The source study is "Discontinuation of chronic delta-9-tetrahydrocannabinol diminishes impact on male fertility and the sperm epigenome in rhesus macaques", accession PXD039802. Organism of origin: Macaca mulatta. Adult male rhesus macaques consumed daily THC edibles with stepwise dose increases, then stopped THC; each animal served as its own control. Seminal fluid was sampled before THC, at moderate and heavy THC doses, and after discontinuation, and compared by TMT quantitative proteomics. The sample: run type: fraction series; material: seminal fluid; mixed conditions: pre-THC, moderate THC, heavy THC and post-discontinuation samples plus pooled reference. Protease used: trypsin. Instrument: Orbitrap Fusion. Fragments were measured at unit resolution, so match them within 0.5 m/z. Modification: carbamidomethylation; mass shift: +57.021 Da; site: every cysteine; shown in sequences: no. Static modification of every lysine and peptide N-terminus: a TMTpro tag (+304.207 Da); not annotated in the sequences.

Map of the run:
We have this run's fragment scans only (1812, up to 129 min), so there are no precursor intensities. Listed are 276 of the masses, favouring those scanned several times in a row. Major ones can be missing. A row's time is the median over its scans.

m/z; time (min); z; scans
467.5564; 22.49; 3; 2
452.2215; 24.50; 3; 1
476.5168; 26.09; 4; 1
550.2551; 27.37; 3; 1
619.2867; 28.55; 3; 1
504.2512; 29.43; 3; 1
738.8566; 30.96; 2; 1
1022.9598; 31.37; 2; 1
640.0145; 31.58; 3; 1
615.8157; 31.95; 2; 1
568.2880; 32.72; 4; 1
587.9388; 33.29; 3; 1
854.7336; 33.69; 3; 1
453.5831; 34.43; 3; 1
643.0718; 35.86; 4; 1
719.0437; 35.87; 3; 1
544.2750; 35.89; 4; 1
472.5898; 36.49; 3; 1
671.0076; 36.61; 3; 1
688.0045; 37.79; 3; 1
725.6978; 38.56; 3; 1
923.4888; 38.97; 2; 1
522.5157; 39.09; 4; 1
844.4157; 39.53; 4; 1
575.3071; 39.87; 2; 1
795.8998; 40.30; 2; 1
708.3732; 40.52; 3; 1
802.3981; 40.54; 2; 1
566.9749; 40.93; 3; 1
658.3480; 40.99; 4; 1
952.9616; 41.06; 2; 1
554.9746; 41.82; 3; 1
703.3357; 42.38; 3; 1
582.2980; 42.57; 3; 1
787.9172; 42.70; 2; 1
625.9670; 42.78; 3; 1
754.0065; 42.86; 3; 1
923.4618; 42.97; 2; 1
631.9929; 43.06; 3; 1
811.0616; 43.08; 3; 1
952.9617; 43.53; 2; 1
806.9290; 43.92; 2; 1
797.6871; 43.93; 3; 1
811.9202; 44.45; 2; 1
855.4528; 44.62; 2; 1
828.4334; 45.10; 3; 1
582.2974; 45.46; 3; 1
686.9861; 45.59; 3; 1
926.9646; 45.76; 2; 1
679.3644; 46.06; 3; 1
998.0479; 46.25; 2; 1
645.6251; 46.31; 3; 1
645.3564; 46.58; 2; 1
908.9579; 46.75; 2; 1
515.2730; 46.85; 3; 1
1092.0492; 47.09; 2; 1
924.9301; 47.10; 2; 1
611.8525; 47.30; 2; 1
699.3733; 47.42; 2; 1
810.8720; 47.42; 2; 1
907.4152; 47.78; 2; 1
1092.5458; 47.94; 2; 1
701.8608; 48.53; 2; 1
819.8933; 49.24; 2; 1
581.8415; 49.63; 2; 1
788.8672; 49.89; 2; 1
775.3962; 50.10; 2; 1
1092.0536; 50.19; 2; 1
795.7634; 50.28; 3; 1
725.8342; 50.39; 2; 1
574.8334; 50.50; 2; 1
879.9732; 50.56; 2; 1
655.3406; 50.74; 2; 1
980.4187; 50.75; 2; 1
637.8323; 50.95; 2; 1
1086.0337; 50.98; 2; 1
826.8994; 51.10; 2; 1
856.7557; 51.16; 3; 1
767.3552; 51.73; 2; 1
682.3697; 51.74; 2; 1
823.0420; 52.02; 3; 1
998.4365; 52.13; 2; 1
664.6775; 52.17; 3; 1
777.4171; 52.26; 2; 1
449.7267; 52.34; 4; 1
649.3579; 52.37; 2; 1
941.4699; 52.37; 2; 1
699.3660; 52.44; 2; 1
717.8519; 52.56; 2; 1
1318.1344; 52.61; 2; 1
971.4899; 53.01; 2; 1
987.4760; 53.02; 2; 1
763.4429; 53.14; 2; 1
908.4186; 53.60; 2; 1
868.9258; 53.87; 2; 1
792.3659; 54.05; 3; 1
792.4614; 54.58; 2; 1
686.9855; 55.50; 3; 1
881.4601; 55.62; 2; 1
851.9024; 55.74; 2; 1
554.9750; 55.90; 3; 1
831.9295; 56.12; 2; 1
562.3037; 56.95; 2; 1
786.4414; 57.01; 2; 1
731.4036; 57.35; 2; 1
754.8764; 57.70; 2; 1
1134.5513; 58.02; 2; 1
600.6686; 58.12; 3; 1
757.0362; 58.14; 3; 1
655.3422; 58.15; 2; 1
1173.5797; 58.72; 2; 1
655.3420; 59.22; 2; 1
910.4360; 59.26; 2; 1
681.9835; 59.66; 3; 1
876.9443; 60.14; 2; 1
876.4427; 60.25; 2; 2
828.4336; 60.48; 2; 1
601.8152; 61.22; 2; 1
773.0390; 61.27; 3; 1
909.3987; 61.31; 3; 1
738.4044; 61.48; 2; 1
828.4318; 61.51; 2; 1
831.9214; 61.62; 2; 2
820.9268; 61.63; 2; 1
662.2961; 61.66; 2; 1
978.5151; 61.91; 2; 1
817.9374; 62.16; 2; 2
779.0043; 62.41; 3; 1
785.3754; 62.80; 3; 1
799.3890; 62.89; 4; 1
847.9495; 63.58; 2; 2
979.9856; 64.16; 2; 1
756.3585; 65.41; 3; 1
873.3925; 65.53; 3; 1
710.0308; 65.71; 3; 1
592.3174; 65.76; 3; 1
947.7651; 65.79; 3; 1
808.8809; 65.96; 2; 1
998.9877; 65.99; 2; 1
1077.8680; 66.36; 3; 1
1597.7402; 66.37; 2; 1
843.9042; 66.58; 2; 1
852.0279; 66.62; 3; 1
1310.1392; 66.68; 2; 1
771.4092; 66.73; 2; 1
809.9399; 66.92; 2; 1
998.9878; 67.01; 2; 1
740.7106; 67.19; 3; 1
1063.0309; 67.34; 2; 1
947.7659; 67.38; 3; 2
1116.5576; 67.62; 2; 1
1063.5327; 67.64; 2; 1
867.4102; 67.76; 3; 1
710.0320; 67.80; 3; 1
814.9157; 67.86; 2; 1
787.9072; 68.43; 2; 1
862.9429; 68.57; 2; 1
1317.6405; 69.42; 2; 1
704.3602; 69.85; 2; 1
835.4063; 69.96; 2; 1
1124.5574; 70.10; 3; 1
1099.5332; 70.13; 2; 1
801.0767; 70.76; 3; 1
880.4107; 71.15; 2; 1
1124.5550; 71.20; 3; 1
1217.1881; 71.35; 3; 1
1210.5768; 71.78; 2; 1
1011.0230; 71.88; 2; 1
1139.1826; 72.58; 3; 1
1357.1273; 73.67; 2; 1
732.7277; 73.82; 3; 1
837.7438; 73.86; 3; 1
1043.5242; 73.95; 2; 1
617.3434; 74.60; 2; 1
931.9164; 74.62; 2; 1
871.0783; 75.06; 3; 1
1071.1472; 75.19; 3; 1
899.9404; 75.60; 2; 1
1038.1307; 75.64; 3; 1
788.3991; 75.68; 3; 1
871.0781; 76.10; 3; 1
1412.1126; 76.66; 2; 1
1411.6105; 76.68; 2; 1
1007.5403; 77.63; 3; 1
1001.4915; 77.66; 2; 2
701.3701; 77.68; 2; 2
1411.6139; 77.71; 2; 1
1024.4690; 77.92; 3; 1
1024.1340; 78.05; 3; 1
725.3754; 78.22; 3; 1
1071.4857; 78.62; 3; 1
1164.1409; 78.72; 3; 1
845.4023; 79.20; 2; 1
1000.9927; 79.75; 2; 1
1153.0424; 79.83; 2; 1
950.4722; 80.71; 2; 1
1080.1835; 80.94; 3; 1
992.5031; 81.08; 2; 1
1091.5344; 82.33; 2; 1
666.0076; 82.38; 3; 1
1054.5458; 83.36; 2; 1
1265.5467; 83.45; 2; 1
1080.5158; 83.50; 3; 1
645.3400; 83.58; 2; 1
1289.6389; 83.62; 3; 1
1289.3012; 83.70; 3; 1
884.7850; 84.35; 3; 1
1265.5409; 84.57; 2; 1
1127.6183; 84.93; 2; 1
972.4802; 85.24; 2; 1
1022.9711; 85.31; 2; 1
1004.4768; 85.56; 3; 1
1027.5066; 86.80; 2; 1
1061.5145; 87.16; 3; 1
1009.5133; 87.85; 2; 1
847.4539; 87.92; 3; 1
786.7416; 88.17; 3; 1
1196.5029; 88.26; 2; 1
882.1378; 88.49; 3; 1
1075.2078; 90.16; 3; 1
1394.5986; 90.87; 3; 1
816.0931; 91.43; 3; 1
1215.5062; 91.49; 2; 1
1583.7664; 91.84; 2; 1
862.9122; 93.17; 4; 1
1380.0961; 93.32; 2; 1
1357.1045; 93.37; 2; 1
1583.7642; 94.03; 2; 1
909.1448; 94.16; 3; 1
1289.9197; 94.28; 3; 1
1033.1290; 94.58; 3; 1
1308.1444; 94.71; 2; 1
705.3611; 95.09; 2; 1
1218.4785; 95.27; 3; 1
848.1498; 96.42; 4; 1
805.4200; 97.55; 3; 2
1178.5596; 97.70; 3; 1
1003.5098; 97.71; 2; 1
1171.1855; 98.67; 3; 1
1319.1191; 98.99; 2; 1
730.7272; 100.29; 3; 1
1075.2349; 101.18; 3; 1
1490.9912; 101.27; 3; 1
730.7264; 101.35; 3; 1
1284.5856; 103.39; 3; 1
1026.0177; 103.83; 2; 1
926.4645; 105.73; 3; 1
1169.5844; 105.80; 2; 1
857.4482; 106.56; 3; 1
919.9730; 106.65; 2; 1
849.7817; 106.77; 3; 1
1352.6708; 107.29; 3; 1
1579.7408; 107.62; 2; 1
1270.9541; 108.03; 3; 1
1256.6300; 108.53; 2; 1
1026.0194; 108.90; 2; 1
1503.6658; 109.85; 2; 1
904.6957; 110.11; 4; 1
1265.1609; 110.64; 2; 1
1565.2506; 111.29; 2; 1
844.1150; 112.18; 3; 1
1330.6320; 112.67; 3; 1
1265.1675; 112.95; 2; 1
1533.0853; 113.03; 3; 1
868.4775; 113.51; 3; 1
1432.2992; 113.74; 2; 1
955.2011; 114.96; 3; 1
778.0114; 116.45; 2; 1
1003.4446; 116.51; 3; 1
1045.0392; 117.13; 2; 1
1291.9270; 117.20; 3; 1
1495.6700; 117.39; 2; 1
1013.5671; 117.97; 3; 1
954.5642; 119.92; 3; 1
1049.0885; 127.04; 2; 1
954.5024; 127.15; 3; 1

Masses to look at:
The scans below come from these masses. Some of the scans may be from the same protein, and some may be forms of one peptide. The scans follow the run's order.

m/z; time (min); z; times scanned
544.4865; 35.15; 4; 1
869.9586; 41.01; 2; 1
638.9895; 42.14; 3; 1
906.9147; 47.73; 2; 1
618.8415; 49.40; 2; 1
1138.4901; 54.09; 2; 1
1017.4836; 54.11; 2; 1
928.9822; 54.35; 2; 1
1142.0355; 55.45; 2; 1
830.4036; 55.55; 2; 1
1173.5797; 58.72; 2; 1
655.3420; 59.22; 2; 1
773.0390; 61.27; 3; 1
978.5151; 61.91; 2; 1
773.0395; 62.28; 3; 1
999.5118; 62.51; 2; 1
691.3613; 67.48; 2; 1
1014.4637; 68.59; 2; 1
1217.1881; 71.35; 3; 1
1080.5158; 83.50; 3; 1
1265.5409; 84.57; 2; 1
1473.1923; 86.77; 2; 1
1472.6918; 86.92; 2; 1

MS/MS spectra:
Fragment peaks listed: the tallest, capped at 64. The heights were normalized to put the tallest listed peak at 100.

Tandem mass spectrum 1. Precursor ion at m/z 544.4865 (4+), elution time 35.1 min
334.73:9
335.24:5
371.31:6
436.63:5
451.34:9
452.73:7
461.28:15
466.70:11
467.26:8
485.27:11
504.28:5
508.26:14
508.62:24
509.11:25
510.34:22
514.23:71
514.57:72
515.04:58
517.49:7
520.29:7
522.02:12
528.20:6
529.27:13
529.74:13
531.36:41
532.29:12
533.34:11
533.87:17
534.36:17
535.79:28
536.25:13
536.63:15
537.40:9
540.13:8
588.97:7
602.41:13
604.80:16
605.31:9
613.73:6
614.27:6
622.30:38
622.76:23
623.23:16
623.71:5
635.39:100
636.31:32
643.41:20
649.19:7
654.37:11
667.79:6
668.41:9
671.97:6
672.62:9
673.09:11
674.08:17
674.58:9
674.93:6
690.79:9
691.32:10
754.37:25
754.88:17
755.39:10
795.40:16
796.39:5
Peak annotations:
* 371.31 = y3 +VPR
* 531.36 = y4 +C
* 668.41 = y5 +H
* 529.27 = y8++ +CND
* 622.30 = y9++ +W
* 690.79 = y10++ +H
* 514.57 = y11+++ +C
* 635.39 = b3 +TND
* 795.40 = b4 +C
* 754.37 = b9++
* 532.29 = y4 M+1
* 636.31 = b3 M+1
* 796.39 = b4 M+1
Match: TNDCHWCNDHCVPR (0.99)
Protein: Attractin (ATRN, F6X837)

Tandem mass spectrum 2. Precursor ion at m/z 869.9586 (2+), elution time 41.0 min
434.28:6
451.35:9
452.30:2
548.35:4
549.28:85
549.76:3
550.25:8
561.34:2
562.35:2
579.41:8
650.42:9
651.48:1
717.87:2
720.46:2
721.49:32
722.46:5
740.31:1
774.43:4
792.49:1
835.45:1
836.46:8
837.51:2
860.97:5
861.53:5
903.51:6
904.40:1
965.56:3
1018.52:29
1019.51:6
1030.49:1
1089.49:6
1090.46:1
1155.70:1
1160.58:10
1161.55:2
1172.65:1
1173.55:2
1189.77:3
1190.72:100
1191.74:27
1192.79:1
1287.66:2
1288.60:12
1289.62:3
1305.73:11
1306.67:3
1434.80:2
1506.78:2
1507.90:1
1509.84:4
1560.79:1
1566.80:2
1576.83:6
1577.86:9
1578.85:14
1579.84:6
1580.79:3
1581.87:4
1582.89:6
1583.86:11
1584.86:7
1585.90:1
Peak annotations:
* 451.35 = y1 +K
* 579.41 = y2 +Q
* 650.42 = y3 +A
* 721.49 = y4 +A
* 836.46 = y5 +D
* 965.56 = y6 +E
* 1190.72 = y8 +PQ
* 1305.73 = y9 +D
* 549.28 = b2 +ED
* 774.43 = b4 +PQ
* 903.51 = b5 +E
* 1018.52 = b6 +D
* 1089.49 = b7 +A
* 1160.58 = b8 +A
* 1288.60 = b9 +Q
* 562.35 = y2-NH3
* 1172.65 = y8-H2O
* 1173.55 = y8-NH3
* 1287.66 = y9-H2O
* 860.97 = parent-H2O++
* 452.30 = y1 M+1
* 651.48 = y3 M+1
* 722.46 = y4 M+1
* 837.51 = y5 M+1
* 904.40 = b5 M+1
* 1019.51 = b6 M+1
* 1090.46 = b7 M+1
* 1161.55 = b8 M+1
* 1191.74 = y8 M+1
* 1289.62 = b9 M+1
* 1306.67 = y9 M+1
Match: EDPQEDAAQK (0.99)
Protein: Alpha-1-antitrypsin (LOC701220, A0A5F8ANV5)

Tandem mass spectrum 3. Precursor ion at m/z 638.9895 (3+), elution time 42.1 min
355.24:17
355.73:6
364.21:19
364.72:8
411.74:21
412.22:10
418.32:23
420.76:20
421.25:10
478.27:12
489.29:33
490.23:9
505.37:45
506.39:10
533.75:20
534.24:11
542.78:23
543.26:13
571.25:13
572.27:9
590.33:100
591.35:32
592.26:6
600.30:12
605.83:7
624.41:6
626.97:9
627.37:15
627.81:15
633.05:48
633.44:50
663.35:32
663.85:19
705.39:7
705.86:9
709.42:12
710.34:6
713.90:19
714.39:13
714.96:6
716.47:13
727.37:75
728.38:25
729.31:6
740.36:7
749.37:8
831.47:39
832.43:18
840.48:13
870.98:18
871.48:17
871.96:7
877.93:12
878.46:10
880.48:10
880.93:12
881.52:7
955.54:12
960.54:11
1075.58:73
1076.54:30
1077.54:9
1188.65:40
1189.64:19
Peak annotations:
* 489.29 = y4
* 590.33 = y5 +T
* 727.37 = y6 +H
* 364.21 = y6++
* 840.48 = y7 +I
* 420.76 = y7++
* 955.54 = y8 +D
* 478.27 = y8++
* 542.78 = y9++ +E
* 600.30 = y10++ +D
* 705.86 = y12++ +PN
* 505.37 = b2 +LS
* 716.47 = b4 +PN
* 831.47 = b5 +D
* 960.54 = b6 +E
* 1075.58 = b7 +D
* 1188.65 = b8 +I
* 663.35 = b9++ +H
* 713.90 = b10++ +T
* 870.98 = b13++ +ANE
* 418.32 = b1 or y3
* 749.37 = y13++ or b11++
* 633.05 = parent-H2O+++
* 490.23 = y4 M+1
* 506.39 = b2 M+1
* 591.35 = y5 M+1
* 728.38 = y6 M+1
* 832.43 = b5 M+1
* 1076.54 = b7 M+1
* 1189.64 = b8 M+1
Match: LSPNDEDIHTANER (0.99)
Protein: Argininosuccinate lyase (ASL, A0A5F7ZGB9)

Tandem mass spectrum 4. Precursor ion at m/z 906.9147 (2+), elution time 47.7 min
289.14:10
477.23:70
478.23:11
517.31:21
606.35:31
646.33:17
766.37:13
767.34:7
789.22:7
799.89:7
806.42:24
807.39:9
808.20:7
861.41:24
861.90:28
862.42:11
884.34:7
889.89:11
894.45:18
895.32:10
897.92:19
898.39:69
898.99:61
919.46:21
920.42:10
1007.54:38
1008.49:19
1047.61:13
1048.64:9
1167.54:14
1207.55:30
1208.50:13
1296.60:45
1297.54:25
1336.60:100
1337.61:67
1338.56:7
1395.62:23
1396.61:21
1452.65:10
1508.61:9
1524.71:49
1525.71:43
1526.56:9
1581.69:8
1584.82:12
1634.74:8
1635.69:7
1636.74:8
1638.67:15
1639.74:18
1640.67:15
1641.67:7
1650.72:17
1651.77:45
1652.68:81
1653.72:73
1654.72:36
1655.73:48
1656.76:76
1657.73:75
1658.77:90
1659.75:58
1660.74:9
Peak annotations:
* 289.14 = y2 +NR
* 517.31 = y4 +VE
* 646.33 = y5 +E
* 806.42 = y6 +C
* 919.46 = y7 +L
* 1047.61 = y8 +Q
* 1207.55 = y9 +C
* 1336.60 = y10 +E
* 477.23 = b2 +GD
* 606.35 = b3 +E
* 766.37 = b4 +C
* 894.45 = b5 +Q
* 1007.54 = b6 +L
* 1167.54 = b7 +C
* 1296.60 = b8 +E
* 1395.62 = b9 +V
* 1524.71 = b10 +E
* 1638.67 = b11 +N
* 789.22 = y6-NH3
* 897.92 = parent-H2O++
* 478.23 = b2 M+1
* 767.34 = b4 M+1
* 807.39 = y6 M+1
* 895.32 = b5 M+1
* 920.42 = y7 M+1
* 1008.49 = b6 M+1
* 1048.64 = y8 M+1
* 1208.50 = y9 M+1
* 1297.54 = b8 M+1
* 1337.61 = y10 M+1
* 1396.61 = b9 M+1
* 1525.71 = b10 M+1
* 1639.74 = b11 M+1
Match: GDECQLCEVENR (0.99)
Protein: Attractin (ATRN, F6X837)

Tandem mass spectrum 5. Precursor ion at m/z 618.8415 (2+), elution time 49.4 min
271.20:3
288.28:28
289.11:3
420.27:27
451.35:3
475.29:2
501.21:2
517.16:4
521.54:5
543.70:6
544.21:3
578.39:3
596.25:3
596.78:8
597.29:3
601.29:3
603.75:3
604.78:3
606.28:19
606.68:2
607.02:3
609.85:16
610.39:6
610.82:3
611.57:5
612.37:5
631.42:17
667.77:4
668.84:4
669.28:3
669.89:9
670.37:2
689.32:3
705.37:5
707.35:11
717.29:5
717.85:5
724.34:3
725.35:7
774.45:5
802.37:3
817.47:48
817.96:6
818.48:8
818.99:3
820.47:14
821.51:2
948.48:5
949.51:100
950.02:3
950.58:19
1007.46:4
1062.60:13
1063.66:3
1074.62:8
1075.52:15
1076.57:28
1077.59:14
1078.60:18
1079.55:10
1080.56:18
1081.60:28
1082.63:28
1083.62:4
Peak annotations:
* 288.28 = y2 +LR
* 631.42 = y5 +TIE
* 817.47 = y7 +GE
* 420.27 = b1 +D
* 606.28 = b3 +GE
* 707.35 = b4 +T
* 820.47 = b5 +I
* 949.51 = b6 +E
* 1062.60 = b7 +L
* 271.20 = y2-NH3
* 689.32 = b4-H2O
* 802.37 = b5-H2O
* 578.39 = a3
* 609.85 = parent-H2O++
* 821.51 = b5 M+1
* 1063.66 = b7 M+1
Match: DGETIELR (0.99)
Protein: Transcobalamin-2 (TCN2, F7G1U8)

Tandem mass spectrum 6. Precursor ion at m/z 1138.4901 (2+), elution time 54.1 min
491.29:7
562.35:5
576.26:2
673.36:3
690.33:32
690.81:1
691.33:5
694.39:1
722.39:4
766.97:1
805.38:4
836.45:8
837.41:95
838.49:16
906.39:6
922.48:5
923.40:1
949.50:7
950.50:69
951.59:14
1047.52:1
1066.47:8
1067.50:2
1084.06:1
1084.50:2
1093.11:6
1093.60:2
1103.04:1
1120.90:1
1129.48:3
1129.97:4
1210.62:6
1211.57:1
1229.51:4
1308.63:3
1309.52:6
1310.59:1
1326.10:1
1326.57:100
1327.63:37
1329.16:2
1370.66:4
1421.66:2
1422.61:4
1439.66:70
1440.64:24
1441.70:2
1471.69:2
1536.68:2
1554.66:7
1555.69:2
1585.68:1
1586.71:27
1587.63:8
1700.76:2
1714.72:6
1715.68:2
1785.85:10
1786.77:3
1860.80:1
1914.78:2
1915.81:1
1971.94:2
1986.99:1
Peak annotations:
* 576.26 = y5
* 690.33 = y6 +N
* 805.38 = y7 +D
* 906.39 = y8 +T
* 1066.47 = y9 +C
* 1229.51 = y10 +Y
* 1326.57 = y11 +P
* 1439.66 = y12 +I
* 1554.66 = y13 +D
* 1714.72 = y14 +C
* 1785.85 = y15 +A
* 491.29 = b2 +GE
* 562.35 = b3 +A
* 722.39 = b4 +C
* 837.41 = b5 +D
* 950.50 = b6 +I
* 1047.52 = b7 +P
* 1210.62 = b8 +Y
* 1370.66 = b9 +C
* 1471.69 = b10 +T
* 1586.71 = b11 +D
* 1700.76 = b12 +N
* 1860.80 = b13 +C
* 673.36 = y6-NH3
* 1308.63 = y11-H2O
* 1309.52 = y11-NH3
* 1421.66 = y12-H2O
* 1422.61 = y12-NH3
* 1536.68 = y13-H2O
* 922.48 = a6
* 1129.48 = parent-H2O++
* 838.49 = b5 M+1
* 951.59 = b6 M+1
* 1067.50 = y9 M+1
* 1310.59 = y11-NH3 M+1
* 1327.63 = y11 M+1
* 1440.64 = y12 M+1
* 1555.69 = y13 M+1
* 1587.63 = b11 M+1
* 1715.68 = y14 M+1
* 1786.77 = y15 M+1
Match: GEACDIPYCTDNCGSPR (0.99)
Protein: Attractin (ATRN, F6X837)

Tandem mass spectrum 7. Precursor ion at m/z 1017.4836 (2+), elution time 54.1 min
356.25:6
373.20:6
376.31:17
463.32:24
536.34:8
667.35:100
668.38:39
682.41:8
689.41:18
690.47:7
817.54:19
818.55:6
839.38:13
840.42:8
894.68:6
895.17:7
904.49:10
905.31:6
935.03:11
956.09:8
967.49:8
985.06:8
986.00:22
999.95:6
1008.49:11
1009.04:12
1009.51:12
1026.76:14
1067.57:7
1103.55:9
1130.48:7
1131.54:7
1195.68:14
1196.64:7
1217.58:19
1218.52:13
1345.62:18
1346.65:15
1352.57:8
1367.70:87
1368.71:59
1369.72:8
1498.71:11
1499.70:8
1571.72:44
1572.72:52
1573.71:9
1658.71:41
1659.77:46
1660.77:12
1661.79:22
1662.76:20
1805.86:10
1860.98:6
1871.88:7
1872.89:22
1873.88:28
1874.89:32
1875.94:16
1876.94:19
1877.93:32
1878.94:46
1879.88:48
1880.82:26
Peak annotations:
* 373.20 = y3 +PTR
* 536.34 = y4 +Y
* 667.35 = y5 +M
* 839.38 = y7 +GD
* 967.49 = y8 +Q
* 1130.48 = y9 +Y
* 1217.58 = y10 +S
* 1345.62 = y11 +Q
* 1571.72 = y13 +PE
* 1658.71 = y14 +S
* 376.31 = b1 +A
* 463.32 = b2 +S
* 689.41 = b4 +PE
* 817.54 = b5 +Q
* 904.49 = b6 +S
* 1067.57 = b7 +Y
* 1195.68 = b8 +Q
* 1367.70 = b10 +GD
* 1498.71 = b11 +M
* 1661.79 = b12 +Y
* 356.25 = y3-NH3
* 1008.49 = parent-H2O++
* 668.38 = y5 M+1
* 690.47 = b4 M+1
* 818.55 = b5 M+1
* 840.42 = y7 M+1
* 905.31 = b6 M+1
* 1196.64 = b8 M+1
* 1218.52 = y10 M+1
* 1346.65 = y11 M+1
* 1368.71 = b10 M+1
* 1499.70 = b11 M+1
* 1572.72 = y13 M+1
* 1659.77 = y14 M+1
* 1662.76 = b12 M+1
Match: ASPEQSYQGDMYPTR (0.99)
Protein: G protein-coupled receptor class C group 5 member C (GPRC5C, A0A5F8ACT8)

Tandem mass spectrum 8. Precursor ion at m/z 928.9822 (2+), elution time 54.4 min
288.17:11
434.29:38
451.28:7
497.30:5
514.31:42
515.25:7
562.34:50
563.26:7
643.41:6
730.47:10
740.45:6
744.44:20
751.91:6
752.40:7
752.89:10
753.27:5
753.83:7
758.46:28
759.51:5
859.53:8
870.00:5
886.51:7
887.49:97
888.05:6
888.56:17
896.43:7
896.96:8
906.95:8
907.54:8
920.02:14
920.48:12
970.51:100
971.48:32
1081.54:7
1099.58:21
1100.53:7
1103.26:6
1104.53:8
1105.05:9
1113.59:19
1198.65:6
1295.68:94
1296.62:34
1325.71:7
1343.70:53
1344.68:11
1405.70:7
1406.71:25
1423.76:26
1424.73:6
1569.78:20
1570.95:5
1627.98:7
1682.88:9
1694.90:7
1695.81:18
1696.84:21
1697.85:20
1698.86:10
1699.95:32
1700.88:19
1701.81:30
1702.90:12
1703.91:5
Peak annotations:
* 288.17 = y2 +LR
* 514.31 = y4 +PE
* 643.41 = y5 +E
* 744.44 = y6 +T
* 970.51 = y8 +PE
* 1099.58 = y9 +E
* 1198.65 = y10 +V
* 1295.68 = y11 +P
* 1423.76 = y12 +Q
* 434.29 = b1 +E
* 562.34 = b2 +Q
* 758.46 = b4 +PV
* 887.49 = b5 +E
* 1113.59 = b7 +PE
* 1343.70 = b9 +TE
* 1569.78 = b11 +PE
* 1682.88 = b12 +L
* 497.30 = y4-NH3
* 1081.54 = y9-H2O
* 1405.70 = y12-H2O
* 1406.71 = y12-NH3
* 740.45 = b4-H2O
* 1325.71 = b9-H2O
* 730.47 = a4
* 859.53 = a5
* 920.02 = parent-H2O++
* 515.25 = y4 M+1
* 563.26 = b2 M+1
* 759.51 = b4 M+1
* 971.48 = y8 M+1
* 1100.53 = y9 M+1
* 1296.62 = y11 M+1
* 1344.68 = b9 M+1
* 1424.73 = y12 M+1
* 1570.95 = b11 M+1
Match: EQPVEPETEPELR (0.99)
Protein: Apolipoprotein E (APOE, Q28502)

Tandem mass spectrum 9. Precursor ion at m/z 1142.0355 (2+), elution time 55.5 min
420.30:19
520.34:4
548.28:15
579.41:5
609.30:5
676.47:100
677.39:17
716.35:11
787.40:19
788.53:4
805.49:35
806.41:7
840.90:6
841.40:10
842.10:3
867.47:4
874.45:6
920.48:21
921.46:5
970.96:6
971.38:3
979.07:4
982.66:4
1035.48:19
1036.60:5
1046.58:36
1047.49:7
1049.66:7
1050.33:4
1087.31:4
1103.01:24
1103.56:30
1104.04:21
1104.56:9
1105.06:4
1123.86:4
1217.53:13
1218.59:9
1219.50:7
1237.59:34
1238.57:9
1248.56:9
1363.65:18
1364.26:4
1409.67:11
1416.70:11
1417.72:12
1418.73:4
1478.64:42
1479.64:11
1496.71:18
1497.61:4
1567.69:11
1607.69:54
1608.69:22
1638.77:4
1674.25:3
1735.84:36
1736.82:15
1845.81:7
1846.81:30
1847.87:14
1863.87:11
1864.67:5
Peak annotations:
* 579.41 = y5
* 676.47 = y6 +P
* 805.49 = y7 +E
* 920.48 = y8 +D
* 1035.48 = y9 +D
* 1237.59 = y11 +SD
* 1409.67 = y13 +GD
* 1496.71 = y14 +S
* 1567.69 = y15 +A
* 1638.77 = y16 +A
* 1735.84 = y17 +P
* 1863.87 = y18 +Q
* 420.30 = b1 +D
* 548.28 = b2 +Q
* 716.35 = b4 +PA
* 787.40 = b5 +A
* 874.45 = b6 +S
* 1046.58 = b8 +GD
* 1248.56 = b10 +SD
* 1363.65 = b11 +D
* 1478.64 = b12 +D
* 1607.69 = b13 +E
* 1845.81 = y18-H2O
* 1846.81 = y18-NH3
* 520.34 = a2
* 677.39 = y6 M+1
* 806.41 = y7 M+1
* 921.46 = y8 M+1
* 1036.60 = y9 M+1
* 1047.49 = b8 M+1
* 1238.57 = y11 M+1
* 1497.61 = y14 M+1
* 1608.69 = b13 M+1
* 1736.82 = y17 M+1
* 1847.87 = y18-NH3 M+1
Match: DQPAASGDSDDDEPPPLPR (0.99)
Protein: Membrane-associated progesterone receptor component 1 (PGRMC1, H9ESH1)

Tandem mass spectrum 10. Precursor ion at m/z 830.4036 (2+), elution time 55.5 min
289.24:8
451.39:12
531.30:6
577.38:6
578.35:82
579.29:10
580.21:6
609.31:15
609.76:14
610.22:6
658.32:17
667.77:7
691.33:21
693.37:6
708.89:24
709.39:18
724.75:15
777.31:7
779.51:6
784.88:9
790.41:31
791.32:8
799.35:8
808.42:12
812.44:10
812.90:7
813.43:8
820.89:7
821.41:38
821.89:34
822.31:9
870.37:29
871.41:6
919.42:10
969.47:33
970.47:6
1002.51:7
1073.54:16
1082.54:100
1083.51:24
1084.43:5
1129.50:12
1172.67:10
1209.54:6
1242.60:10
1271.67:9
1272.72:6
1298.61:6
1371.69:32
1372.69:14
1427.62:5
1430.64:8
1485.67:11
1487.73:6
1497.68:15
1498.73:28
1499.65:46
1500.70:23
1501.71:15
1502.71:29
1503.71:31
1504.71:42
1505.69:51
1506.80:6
Peak annotations:
* 289.24 = y2 +NR
* 531.30 = y4 +IE
* 691.33 = y5 +C
* 790.41 = y6 +V
* 919.42 = y7 +E
* 1082.54 = y8 +Y
* 1298.61 = y10 +TD
* 578.35 = b3 +GTD
* 870.37 = b5 +YE
* 969.47 = b6 +V
* 1129.50 = b7 +C
* 1242.60 = b8 +I
* 1371.69 = b9 +E
* 1485.67 = b10 +N
* 451.39 = y7-H2O++
* 821.41 = parent-H2O++
* 579.29 = b3 M+1
* 791.32 = y6 M+1
* 871.41 = b5 M+1
* 970.47 = b6 M+1
* 1083.51 = y8 M+1
* 1372.69 = b9 M+1
Match: GTDYEVCIENR (0.99)
Protein: Leukemia inhibitory factor receptor (EGK_16435, G7MV44)

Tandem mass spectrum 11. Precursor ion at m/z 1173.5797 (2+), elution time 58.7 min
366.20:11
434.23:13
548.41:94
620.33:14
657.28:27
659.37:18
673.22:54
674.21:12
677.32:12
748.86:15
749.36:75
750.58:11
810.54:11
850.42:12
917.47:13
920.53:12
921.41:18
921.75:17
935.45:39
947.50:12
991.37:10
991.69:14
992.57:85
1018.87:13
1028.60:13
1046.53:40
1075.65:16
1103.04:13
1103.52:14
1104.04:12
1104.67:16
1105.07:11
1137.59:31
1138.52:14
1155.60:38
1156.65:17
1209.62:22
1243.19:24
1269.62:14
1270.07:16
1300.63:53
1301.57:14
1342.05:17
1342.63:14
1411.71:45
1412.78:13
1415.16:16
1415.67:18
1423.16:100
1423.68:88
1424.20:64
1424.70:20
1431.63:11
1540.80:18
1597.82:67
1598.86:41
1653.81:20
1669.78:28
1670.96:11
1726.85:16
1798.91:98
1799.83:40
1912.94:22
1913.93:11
Peak annotations:
* 548.41 = y2 +PK
* 677.32 = y3 +E
* 935.45 = y5 +EE
* 1137.59 = y7 +SD
* 1300.63 = y8 +Y
* 1597.82 = y11 +PTV
* 1726.85 = y12 +E
* 1912.94 = y14 +GE
* 434.23 = b1 +E
* 620.33 = b3 +GE
* 749.36 = b4 +E
* 947.50 = b6 +PT
* 1046.53 = b7 +V
* 1209.62 = b8 +Y
* 1411.71 = b10 +SD
* 1540.80 = b11 +E
* 1669.78 = b12 +E
* 1798.91 = b13 +E
* 659.37 = y3-H2O
* 917.47 = y5-H2O
* 1028.60 = b7-H2O
* 1138.52 = y7 M+1
* 1301.57 = y8 M+1
* 1412.78 = b10 M+1
* 1598.86 = y11 M+1
* 1670.96 = b12 M+1
* 1799.83 = b13 M+1
* 1913.93 = y14 M+1
Match: EGEEPTVYSDEEEPK (0.99)
Protein: Membrane-associated progesterone receptor component 1 (PGRMC1, H9ESH1)

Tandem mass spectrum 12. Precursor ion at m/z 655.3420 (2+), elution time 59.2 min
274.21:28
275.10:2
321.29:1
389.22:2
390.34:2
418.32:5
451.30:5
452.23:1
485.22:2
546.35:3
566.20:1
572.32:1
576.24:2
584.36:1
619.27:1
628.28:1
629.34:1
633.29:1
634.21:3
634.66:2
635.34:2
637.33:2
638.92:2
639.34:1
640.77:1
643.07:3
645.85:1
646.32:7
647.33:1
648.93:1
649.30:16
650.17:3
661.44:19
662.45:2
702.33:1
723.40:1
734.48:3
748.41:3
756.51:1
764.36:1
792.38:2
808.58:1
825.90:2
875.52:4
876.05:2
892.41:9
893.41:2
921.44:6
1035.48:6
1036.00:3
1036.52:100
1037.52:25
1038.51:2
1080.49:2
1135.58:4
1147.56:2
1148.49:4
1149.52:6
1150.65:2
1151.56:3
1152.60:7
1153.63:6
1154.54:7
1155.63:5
Peak annotations:
* 274.21 = y2 +VR
* 389.22 = y3 +D
* 649.30 = y5 +ME
* 892.41 = y8 +GAD
* 418.32 = b1 +L
* 546.35 = b3 +GA
* 661.44 = b4 +D
* 921.44 = b6 +ME
* 1036.52 = b7 +D
* 1135.58 = b8 +V
* 646.32 = parent-H2O++
* 650.17 = y5 M+1
* 662.45 = b4 M+1
* 893.41 = y8 M+1
* 1037.52 = b7 M+1
Match: LGADMEDVR (0.99)
Protein: Apolipoprotein E (APOE, Q28502)

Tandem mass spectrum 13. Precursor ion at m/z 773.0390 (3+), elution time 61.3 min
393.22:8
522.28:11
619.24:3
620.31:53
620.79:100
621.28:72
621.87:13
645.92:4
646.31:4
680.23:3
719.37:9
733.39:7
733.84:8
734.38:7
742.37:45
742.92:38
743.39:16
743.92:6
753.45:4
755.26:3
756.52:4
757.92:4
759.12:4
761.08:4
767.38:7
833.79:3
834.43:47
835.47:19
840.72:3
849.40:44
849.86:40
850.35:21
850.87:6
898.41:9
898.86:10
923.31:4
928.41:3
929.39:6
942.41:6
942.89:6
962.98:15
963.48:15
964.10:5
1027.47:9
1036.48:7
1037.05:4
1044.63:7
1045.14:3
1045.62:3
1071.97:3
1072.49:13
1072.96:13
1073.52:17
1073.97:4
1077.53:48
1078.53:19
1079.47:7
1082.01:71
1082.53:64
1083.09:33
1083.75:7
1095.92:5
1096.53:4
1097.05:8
Peak annotations:
* 393.22 = y3 +FAR
* 522.28 = y4 +E
* 928.41 = y7 +NYE
* 1027.47 = y8 +V
* 620.79 = y10++ +GR
* 742.37 = y12++ +QD
* 849.40 = y14++ +VD
* 942.41 = y16++ +AD
* 620.31 = b3 +EAD
* 719.37 = b4 +V
* 834.43 = b5 +D
* 1077.53 = b7 +QD
* 645.92 = b9++ +GR
* 962.98 = b14++
* 1036.48 = b15++ +F
* 1072.49 = b16++ +A
* 898.86 = b13++ or y15-NH3++
* 835.47 = b5 M+1
* 1078.53 = b7 M+1
Match: EADVDQDGRVNYEEFAR (0.99)
Protein: Calmodulin like 5 (CALML5, F7HMI0)

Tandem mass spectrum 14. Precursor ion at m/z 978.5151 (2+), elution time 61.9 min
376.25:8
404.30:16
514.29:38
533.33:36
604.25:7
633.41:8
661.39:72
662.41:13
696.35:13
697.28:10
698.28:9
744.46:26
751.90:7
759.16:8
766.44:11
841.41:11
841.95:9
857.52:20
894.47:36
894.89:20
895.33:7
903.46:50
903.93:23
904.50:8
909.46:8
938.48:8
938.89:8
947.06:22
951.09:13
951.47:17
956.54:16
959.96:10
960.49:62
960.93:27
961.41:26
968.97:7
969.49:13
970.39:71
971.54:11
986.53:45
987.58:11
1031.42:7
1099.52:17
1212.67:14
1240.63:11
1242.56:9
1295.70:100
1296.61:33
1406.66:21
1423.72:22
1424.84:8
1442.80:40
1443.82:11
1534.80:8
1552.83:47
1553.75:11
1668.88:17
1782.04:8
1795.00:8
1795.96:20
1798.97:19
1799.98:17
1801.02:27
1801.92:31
Relative to scan 8, the neutral mass is about 99.07 Da heavier. Shared peaks include scan 8's y4, y6, y8, y9, y11 and y12. Moved by the same mass: that scan's b1 to 533.33 (b2 here), b2 to 661.39 (b3 here), b4 to 857.52 (b5 here), b5 to 986.53 (b6 here), b7 to 1212.67 (b8 here).
Peak annotations:
* 514.29 = y4
* 744.46 = y6 +TE
* 970.39 = y8 +PE
* 1099.52 = y9 +E
* 1295.70 = y11 +PV
* 1423.72 = y12 +Q
* 1552.83 = y13 +E
* 404.30 = b1 +V
* 533.33 = b2 +E
* 661.39 = b3 +Q
* 857.52 = b5 +PV
* 986.53 = b6 +E
* 1212.67 = b8 +PE
* 1442.80 = b10 +TE
* 1668.88 = b12 +PE
* 1782.04 = b13 +L
* 1406.66 = y12-NH3
* 1534.80 = y13-H2O
* 376.25 = a1
* 633.41 = a3
* 662.41 = b3 M+1
* 971.54 = y8 M+1
* 987.58 = b6 M+1
* 1296.61 = y11 M+1
* 1443.82 = b10 M+1
* 1553.75 = y13 M+1
Match: VEQPVEPETEPELR (0.99)
Protein: Apolipoprotein E (APOE, Q28502)

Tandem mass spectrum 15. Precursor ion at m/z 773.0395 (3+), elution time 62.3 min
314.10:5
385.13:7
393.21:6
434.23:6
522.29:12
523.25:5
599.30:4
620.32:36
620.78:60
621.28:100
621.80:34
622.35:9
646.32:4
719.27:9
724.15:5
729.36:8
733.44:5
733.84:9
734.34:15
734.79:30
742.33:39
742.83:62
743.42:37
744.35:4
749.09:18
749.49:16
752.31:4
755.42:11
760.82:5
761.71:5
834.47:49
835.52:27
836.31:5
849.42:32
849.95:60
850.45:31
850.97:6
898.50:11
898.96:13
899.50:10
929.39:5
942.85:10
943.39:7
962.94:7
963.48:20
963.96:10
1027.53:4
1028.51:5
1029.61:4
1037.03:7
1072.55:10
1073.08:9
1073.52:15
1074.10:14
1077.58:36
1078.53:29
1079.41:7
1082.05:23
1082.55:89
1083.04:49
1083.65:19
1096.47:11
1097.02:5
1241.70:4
Same precursor as scan 13. Recurring here: that scan's b14++, y3, y4, y8, y10++, y12++, y14++ and y16++.
Peak annotations:
* 393.21 = y3 +FAR
* 522.29 = y4 +E
* 1027.53 = y8
* 621.28 = y10++ +GR
* 742.83 = y12++ +QD
* 849.42 = y14++ +VD
* 942.85 = y16++ +AD
* 434.23 = b1 +E
* 620.32 = b3 +AD
* 719.27 = b4 +V
* 834.47 = b5 +D
* 1077.58 = b7 +QD
* 752.31 = b11++
* 962.94 = b14++ +YEE
* 733.44 = y12-H2O++
* 523.25 = y4 M+1
* 835.52 = b5 M+1
* 1078.53 = b7 M+1
Match: EADVDQDGRVNYEEFAR (0.99)
Protein: Calmodulin like 5 (CALML5, F7HMI0)

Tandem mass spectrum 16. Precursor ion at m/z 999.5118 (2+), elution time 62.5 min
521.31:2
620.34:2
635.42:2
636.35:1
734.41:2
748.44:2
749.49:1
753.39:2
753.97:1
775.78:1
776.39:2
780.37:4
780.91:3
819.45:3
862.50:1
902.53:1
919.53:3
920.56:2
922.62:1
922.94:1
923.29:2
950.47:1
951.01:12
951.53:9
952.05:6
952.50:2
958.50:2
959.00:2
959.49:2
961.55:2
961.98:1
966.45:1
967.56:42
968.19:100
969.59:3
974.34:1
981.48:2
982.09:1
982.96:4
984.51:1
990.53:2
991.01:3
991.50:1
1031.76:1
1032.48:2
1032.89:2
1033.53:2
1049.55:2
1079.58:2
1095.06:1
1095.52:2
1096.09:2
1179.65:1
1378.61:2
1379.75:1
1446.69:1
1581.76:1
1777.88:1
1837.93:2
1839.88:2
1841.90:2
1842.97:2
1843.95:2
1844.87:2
Peak annotations:
* 734.41 = y6
* 919.53 = y8 +GQ
* 1032.48 = y9 +L
* 620.34 = b3 +SEV
* 748.44 = b4 +Q
* 819.45 = b5 +A
* 990.53 = parent-H2O++
* 749.49 = b4 M+1
* 920.56 = y8 M+1
Match: SEVQAM(ox)LGQSTEELR (0.90)
Protein: Apolipoprotein E (APOE, Q28502)

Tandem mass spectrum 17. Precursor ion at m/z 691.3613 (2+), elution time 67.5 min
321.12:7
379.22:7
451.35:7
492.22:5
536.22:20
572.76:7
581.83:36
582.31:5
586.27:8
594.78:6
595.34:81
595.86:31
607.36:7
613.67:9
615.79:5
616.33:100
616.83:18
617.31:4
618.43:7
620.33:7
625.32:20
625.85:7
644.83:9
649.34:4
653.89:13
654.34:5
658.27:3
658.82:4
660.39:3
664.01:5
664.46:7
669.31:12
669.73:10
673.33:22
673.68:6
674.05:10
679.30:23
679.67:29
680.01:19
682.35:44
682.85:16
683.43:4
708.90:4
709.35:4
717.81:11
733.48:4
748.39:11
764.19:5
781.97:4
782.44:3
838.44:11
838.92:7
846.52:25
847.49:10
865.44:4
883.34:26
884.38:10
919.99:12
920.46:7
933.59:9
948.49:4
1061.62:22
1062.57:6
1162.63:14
Peak annotations:
* 321.12 = y3 +TSN
* 536.22 = y5 +SQ
* 649.34 = y6 +L
* 948.49 = y9 +LAD
* 618.43 = b3 +ELA
* 733.48 = b4 +D
* 846.52 = b5 +L
* 933.59 = b6 +S
* 1061.62 = b7 +Q
* 1162.63 = b8 +T
* 682.35 = parent-H2O++
* 847.49 = b5 M+1
* 1062.57 = b7 M+1
Match: ELADLSQTSN (0.99)
Protein: Alpha-1-antitrypsin (LOC701220, A0A5F8ANV5)

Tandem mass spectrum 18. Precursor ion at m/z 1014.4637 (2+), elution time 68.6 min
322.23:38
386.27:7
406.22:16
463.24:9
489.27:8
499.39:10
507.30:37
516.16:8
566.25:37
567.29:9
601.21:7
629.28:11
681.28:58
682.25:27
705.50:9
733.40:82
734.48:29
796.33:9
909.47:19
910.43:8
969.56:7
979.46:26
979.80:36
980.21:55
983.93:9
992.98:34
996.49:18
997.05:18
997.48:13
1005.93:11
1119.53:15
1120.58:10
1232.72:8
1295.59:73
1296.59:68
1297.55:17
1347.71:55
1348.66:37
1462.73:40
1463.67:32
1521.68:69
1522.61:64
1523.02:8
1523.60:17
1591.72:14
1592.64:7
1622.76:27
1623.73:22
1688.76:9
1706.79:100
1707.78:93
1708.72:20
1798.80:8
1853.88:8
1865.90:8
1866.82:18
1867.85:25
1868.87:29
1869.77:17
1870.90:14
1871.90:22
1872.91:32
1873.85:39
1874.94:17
Peak annotations:
* 322.23 = y2 +FR
* 566.25 = y4 +ED
* 681.28 = y5 +D
* 796.33 = y6 +D
* 909.47 = y7 +L
* 1295.59 = y10 +PCE
* 1521.68 = y12 +PE
* 1622.76 = y13 +T
* 406.22 = b1 +T
* 507.30 = b2 +T
* 733.40 = b4 +PE
* 1119.53 = b7 +PCE
* 1232.72 = b8 +L
* 1347.71 = b9 +D
* 1462.73 = b10 +D
* 1591.72 = b11 +E
* 1706.79 = b12 +D
* 1853.88 = b13 +F
* 489.27 = b2-H2O
* 1688.76 = b12-H2O
* 705.50 = a4
* 567.29 = y4 M+1
* 682.25 = y5 M+1
* 734.48 = b4 M+1
* 910.43 = y7 M+1
* 1120.58 = b7 M+1
* 1296.59 = y10 M+1
* 1348.66 = b9 M+1
* 1463.67 = b10 M+1
* 1522.61 = y12 M+1
* 1592.64 = b11 M+1
* 1623.73 = y13 M+1
* 1707.78 = b12 M+1
Match: TTPEPCELDDEDFR (0.99)
Protein: Monocyte differentiation antigen CD14 (EGK_16922, G7MUY7)

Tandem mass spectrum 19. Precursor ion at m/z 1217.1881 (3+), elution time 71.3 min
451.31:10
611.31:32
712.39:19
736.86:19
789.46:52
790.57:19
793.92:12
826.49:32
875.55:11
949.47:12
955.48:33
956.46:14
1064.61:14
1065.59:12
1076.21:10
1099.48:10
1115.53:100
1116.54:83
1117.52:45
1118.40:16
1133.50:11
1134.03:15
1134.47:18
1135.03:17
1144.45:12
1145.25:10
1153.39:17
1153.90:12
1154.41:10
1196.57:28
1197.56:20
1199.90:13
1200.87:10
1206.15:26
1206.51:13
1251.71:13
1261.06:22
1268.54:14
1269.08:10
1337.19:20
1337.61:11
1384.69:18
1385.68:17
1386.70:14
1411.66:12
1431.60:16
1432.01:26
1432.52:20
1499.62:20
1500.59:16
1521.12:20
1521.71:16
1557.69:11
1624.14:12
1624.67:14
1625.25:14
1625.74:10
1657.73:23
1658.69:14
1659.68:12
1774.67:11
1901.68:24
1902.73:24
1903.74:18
Peak annotations:
* 451.31 = y1 +K
* 611.31 = y2 +C
* 712.39 = y3 +T
* 826.49 = y4 +N
* 955.48 = y5 +E
* 1115.53 = y6 +C
* 1384.69 = y9 +GIV
* 1076.21 = y16++
* 1624.14 = y25++
* 789.46 = b5
* 949.47 = b6 +C
* 1064.61 = b7 +D
* 1499.62 = b10 +CCD
* 1657.73 = b12 +GT
* 1901.68 = b14 +DE
* 1557.69 = y24-H2O++
* 1206.51 = b8-H2O
* 1133.50 = y17++ or b17++
* 1196.57 = y7-H2O or a8
* 790.57 = b5 M+1
* 956.46 = y5 M+1
* 1065.59 = b7 M+1
* 1116.54 = y6 M+1
* 1385.68 = y9 M+1
* 1500.59 = b10 M+1
* 1658.69 = b12 M+1
* 1902.73 = b14 M+1
Match: VNDGVCDCCDGTDEYNSGIVCENTCK (0.99)
Protein: Glucosidase 2 subunit beta (EGK_10129, G7NL79)

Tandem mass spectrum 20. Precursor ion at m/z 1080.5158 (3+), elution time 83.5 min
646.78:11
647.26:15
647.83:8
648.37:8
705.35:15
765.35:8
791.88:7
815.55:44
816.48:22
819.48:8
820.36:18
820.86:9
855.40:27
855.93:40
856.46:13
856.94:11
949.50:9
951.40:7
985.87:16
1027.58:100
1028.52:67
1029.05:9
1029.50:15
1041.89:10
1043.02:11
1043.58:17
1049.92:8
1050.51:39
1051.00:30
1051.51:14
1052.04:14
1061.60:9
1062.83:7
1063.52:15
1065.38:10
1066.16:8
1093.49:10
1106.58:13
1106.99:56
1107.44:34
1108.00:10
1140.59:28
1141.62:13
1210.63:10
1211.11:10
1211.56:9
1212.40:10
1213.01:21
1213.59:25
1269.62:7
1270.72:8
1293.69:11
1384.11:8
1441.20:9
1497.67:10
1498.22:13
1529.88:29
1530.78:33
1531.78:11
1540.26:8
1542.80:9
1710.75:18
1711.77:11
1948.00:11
Peak annotations:
* 815.55 = y8
* 1027.58 = y10 +PD
* 1140.59 = y11 +L
* 1269.62 = y12 +E
* 1529.88 = y14 +PY
* 765.35 = y14++
* 1210.63 = y21++
* 705.35 = b3 +REN(deam)
* 820.36 = b4 +D
* 1293.69 = b8
* 647.26 = b8++
* 791.88 = b10++ +EC
* 1710.75 = b11 +Q
* 855.93 = b11++
* 985.87 = b13++ +PY
* 1050.51 = b14++ +E
* 1106.99 = b15++ +L
* 1213.01 = b17++ +PD
* 1384.11 = b21++
* 1497.67 = b23++ +IN
* 949.50 = b5-H2O
* 1063.52 = b6-H2O
* 816.48 = y8 M+1
* 1028.52 = y10 M+1
* 1141.62 = y11 M+1
* 1530.78 = y14 M+1
* 1711.77 = b11 M+1
Match: REN(deam)DFNPDECQPYELPDGSVVINAR (0.40) / RENDFN(deam)PDECQPYELPDGSVVINAR (0.30) / RENDFNPDECQ(deam)PYELPDGSVVINAR (0.10) / R(cit)ENDFNPDECQPYELPDGSVVINAR (0.05) / other (0.15)
Positional isomers that this scan does not fully resolve.
Protein: Sialidase-1 (NEU1, H9Z9A1), if the peptide is right

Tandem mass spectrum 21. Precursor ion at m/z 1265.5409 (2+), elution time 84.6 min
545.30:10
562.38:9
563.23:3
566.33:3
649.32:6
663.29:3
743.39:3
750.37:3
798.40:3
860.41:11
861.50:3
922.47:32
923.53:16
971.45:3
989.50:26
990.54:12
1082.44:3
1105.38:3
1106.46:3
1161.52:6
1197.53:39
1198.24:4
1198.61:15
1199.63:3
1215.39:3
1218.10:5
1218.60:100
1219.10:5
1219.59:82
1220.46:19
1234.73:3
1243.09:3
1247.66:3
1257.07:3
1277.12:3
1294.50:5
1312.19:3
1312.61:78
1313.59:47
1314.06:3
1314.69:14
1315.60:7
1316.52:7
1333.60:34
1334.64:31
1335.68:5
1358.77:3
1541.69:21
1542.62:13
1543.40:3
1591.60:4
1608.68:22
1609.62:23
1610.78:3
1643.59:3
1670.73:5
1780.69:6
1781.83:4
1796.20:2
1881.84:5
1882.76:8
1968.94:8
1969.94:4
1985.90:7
Peak annotations:
* 545.30 = y4
* 860.41 = y6 +WE
* 989.50 = y7 +E
* 1161.52 = y9 +GD
* 1218.60 = y10 +G
* 1333.60 = y11 +N(deam)
* 1608.68 = y13 +CD
* 1780.69 = y15 +GD
* 1881.84 = y16 +T
* 1968.94 = y17 +S
* 562.38 = b2 +AW
* 649.32 = b3 +S
* 750.37 = b4 +T
* 922.47 = b6 +GD
* 1082.44 = b7 +C
* 1197.53 = b8 +D
* 1312.61 = b9 +N(deam)
* 1541.69 = b12 +GGD
* 1670.73 = b13 +E
* 1985.90 = b15 +WE
* 971.45 = y7-H2O
* 1591.60 = y13-NH3
* 1294.50 = b9-H2O
* 563.23 = b2 M+1
* 861.50 = y6 M+1
* 923.53 = b6 M+1
* 990.54 = y7 M+1
* 1313.59 = b9 M+1
* 1334.64 = y11 M+1
* 1542.62 = b12 M+1
* 1609.62 = y13 M+1
* 1781.83 = y15 M+1
* 1969.94 = y17 M+1
Match: AWSTGDCDN(deam)GGDEWEQEIR (0.99)
Protein: Serine/threonine-protein phosphatase CPPED1 (CPPED1, H9FWQ7)

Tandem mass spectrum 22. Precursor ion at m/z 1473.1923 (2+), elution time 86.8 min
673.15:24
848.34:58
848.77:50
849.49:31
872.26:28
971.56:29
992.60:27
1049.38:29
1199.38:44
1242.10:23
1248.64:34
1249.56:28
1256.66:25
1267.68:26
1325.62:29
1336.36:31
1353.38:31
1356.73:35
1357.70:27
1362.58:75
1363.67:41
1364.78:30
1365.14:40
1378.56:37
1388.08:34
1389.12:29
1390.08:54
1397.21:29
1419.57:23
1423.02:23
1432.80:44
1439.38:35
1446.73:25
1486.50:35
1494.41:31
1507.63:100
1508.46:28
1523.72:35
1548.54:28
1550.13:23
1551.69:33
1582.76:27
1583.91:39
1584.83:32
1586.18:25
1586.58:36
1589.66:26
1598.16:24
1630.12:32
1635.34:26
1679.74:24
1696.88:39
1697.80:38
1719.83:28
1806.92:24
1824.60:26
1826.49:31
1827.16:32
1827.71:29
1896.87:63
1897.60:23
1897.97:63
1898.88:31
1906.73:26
Peak annotations:
* 1356.73 = y8
* 1582.76 = y10 +PE
* 1696.88 = y11 +N
* 1256.66 = y18++
* 992.60 = b6
* 1589.66 = b11
* 1679.74 = y11-NH3
* 1357.70 = y8 M+1
* 1697.80 = y11 M+1
Match: EAGEN(deam)WQENPETYEDSFYK (0.20) / EAGENWQENPETYEDSFYK selected as M+1 (0.15) / EAGENWQEN(deam)PETYEDSFYK (0.10) / other (0.55)
Protein: Calcium voltage-gated channel auxiliary subunit alpha2delta 1 (CACNA2D1, A0A1D5QVR4), if the peptide is right

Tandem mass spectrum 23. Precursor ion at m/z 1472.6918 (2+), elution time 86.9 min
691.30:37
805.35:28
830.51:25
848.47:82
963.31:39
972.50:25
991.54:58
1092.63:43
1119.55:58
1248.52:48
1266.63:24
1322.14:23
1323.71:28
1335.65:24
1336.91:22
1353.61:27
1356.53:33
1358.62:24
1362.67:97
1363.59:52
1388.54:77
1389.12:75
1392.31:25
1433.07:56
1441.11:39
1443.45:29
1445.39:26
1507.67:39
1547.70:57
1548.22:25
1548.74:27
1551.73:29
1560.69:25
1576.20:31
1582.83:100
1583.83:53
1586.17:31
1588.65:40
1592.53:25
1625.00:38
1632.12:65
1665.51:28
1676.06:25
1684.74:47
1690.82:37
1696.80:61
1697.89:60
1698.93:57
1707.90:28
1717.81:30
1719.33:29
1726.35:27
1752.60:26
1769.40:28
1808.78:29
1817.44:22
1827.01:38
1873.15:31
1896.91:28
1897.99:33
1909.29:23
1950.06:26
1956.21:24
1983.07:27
Peak annotations:
* 848.47 = y4
* 963.31 = y5 +D
* 1092.63 = y6 +E
* 1356.53 = y8 +TY
* 1582.83 = y10 +PE
* 1696.80 = y11 +N
* 691.30 = b4
* 805.35 = b5 +N
* 991.54 = b6 +W
* 1119.55 = b7 +Q
* 1248.52 = b8 +E
* 1362.67 = b9 +N
* 1588.65 = b11 +PE
* 830.51 = y4-H2O
* 1808.78 = y12-NH3
* 1560.69 = a11
* 1363.59 = b9 M+1
* 1583.83 = y10 M+1
* 1697.89 = y11 M+1
Match: EAGENWQENPETYEDSFYK (0.99)
Protein: Calcium voltage-gated channel auxiliary subunit alpha2delta 1 (CACNA2D1, A0A1D5QVR4)

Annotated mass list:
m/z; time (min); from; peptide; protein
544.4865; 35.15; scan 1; TNDCHWCNDHCVPR; ATRN
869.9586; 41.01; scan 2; EDPQEDAAQK; Alpha-1-antitrypsin (A0A5F8ANV5)
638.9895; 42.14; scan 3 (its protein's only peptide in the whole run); LSPNDEDIHTANER; ASL (rests on one peptide)
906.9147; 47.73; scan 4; GDECQLCEVENR; ATRN
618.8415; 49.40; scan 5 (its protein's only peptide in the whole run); DGETIELR; TCN2 (rests on one peptide)
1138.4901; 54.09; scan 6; GEACDIPYCTDNCGSPR; ATRN
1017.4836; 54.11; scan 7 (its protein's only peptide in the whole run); ASPEQSYQGDMYPTR; GPRC5C (rests on one peptide)
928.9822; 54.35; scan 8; EQPVEPETEPELR; APOE
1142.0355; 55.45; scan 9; DQPAASGDSDDDEPPPLPR; PGRMC1
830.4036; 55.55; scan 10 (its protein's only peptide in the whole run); GTDYEVCIENR; Leukemia inhibitory factor receptor (G7MV44) (rests on one peptide)
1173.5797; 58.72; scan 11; EGEEPTVYSDEEEPK; PGRMC1
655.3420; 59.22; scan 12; LGADMEDVR; APOE
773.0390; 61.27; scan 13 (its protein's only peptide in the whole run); EADVDQDGRVNYEEFAR; CALML5 (rests on one peptide)
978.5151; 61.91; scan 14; VEQPVEPETEPELR; APOE
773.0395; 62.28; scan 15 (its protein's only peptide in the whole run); EADVDQDGRVNYEEFAR; CALML5 (rests on one peptide)
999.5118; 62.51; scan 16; SEVQAM(ox)LGQSTEELR; APOE
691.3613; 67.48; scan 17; ELADLSQTSN; Alpha-1-antitrypsin (A0A5F8ANV5)
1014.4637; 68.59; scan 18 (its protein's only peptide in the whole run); TTPEPCELDDEDFR; Monocyte differentiation antigen CD14 (G7MUY7) (rests on one peptide)
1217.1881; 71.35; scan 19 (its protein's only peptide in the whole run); VNDGVCDCCDGTDEYNSGIVCENTCK; Glucosidase 2 subunit beta (G7NL79) (rests on one peptide)
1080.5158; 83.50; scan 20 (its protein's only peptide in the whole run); REN(deam)DFNPDECQPYELPDGSVVINAR (only a guess); NEU1, if the peptide is right (rests on one peptide)
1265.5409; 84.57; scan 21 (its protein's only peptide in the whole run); AWSTGDCDN(deam)GGDEWEQEIR; CPPED1 (rests on one peptide)
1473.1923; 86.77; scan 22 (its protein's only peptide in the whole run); EAGEN(deam)WQENPETYEDSFYK (only a guess); CACNA2D1, if the peptide is right (rests on one peptide)
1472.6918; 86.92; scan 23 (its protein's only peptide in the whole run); EAGENWQENPETYEDSFYK; CACNA2D1 (rests on one peptide)

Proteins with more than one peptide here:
- Scans 1, 4 and 6: 3 peptides of Attractin (ATRN, F6X837). These scans cover residues 280-296, 718-731 and 1135-1146 of its 1430 residues.
- Scans 2 and 17: 2 peptides of Alpha-1-antitrypsin (LOC701220, A0A5F8ANV5). These scans cover residues 25-34 and 67-76 of its 419 residues.
- Scans 8, 12, 14 and 16: 4 peptides of Apolipoprotein E (APOE, Q28502). These scans cover residues 20-33, 122-130 and 138-152 of its 295 residues.
- Scans 9 and 11: 2 peptides of Membrane-associated progesterone receptor component 1 (PGRMC1, H9ESH1). These scans cover residues 49-67 and 173-187 of its 195 residues.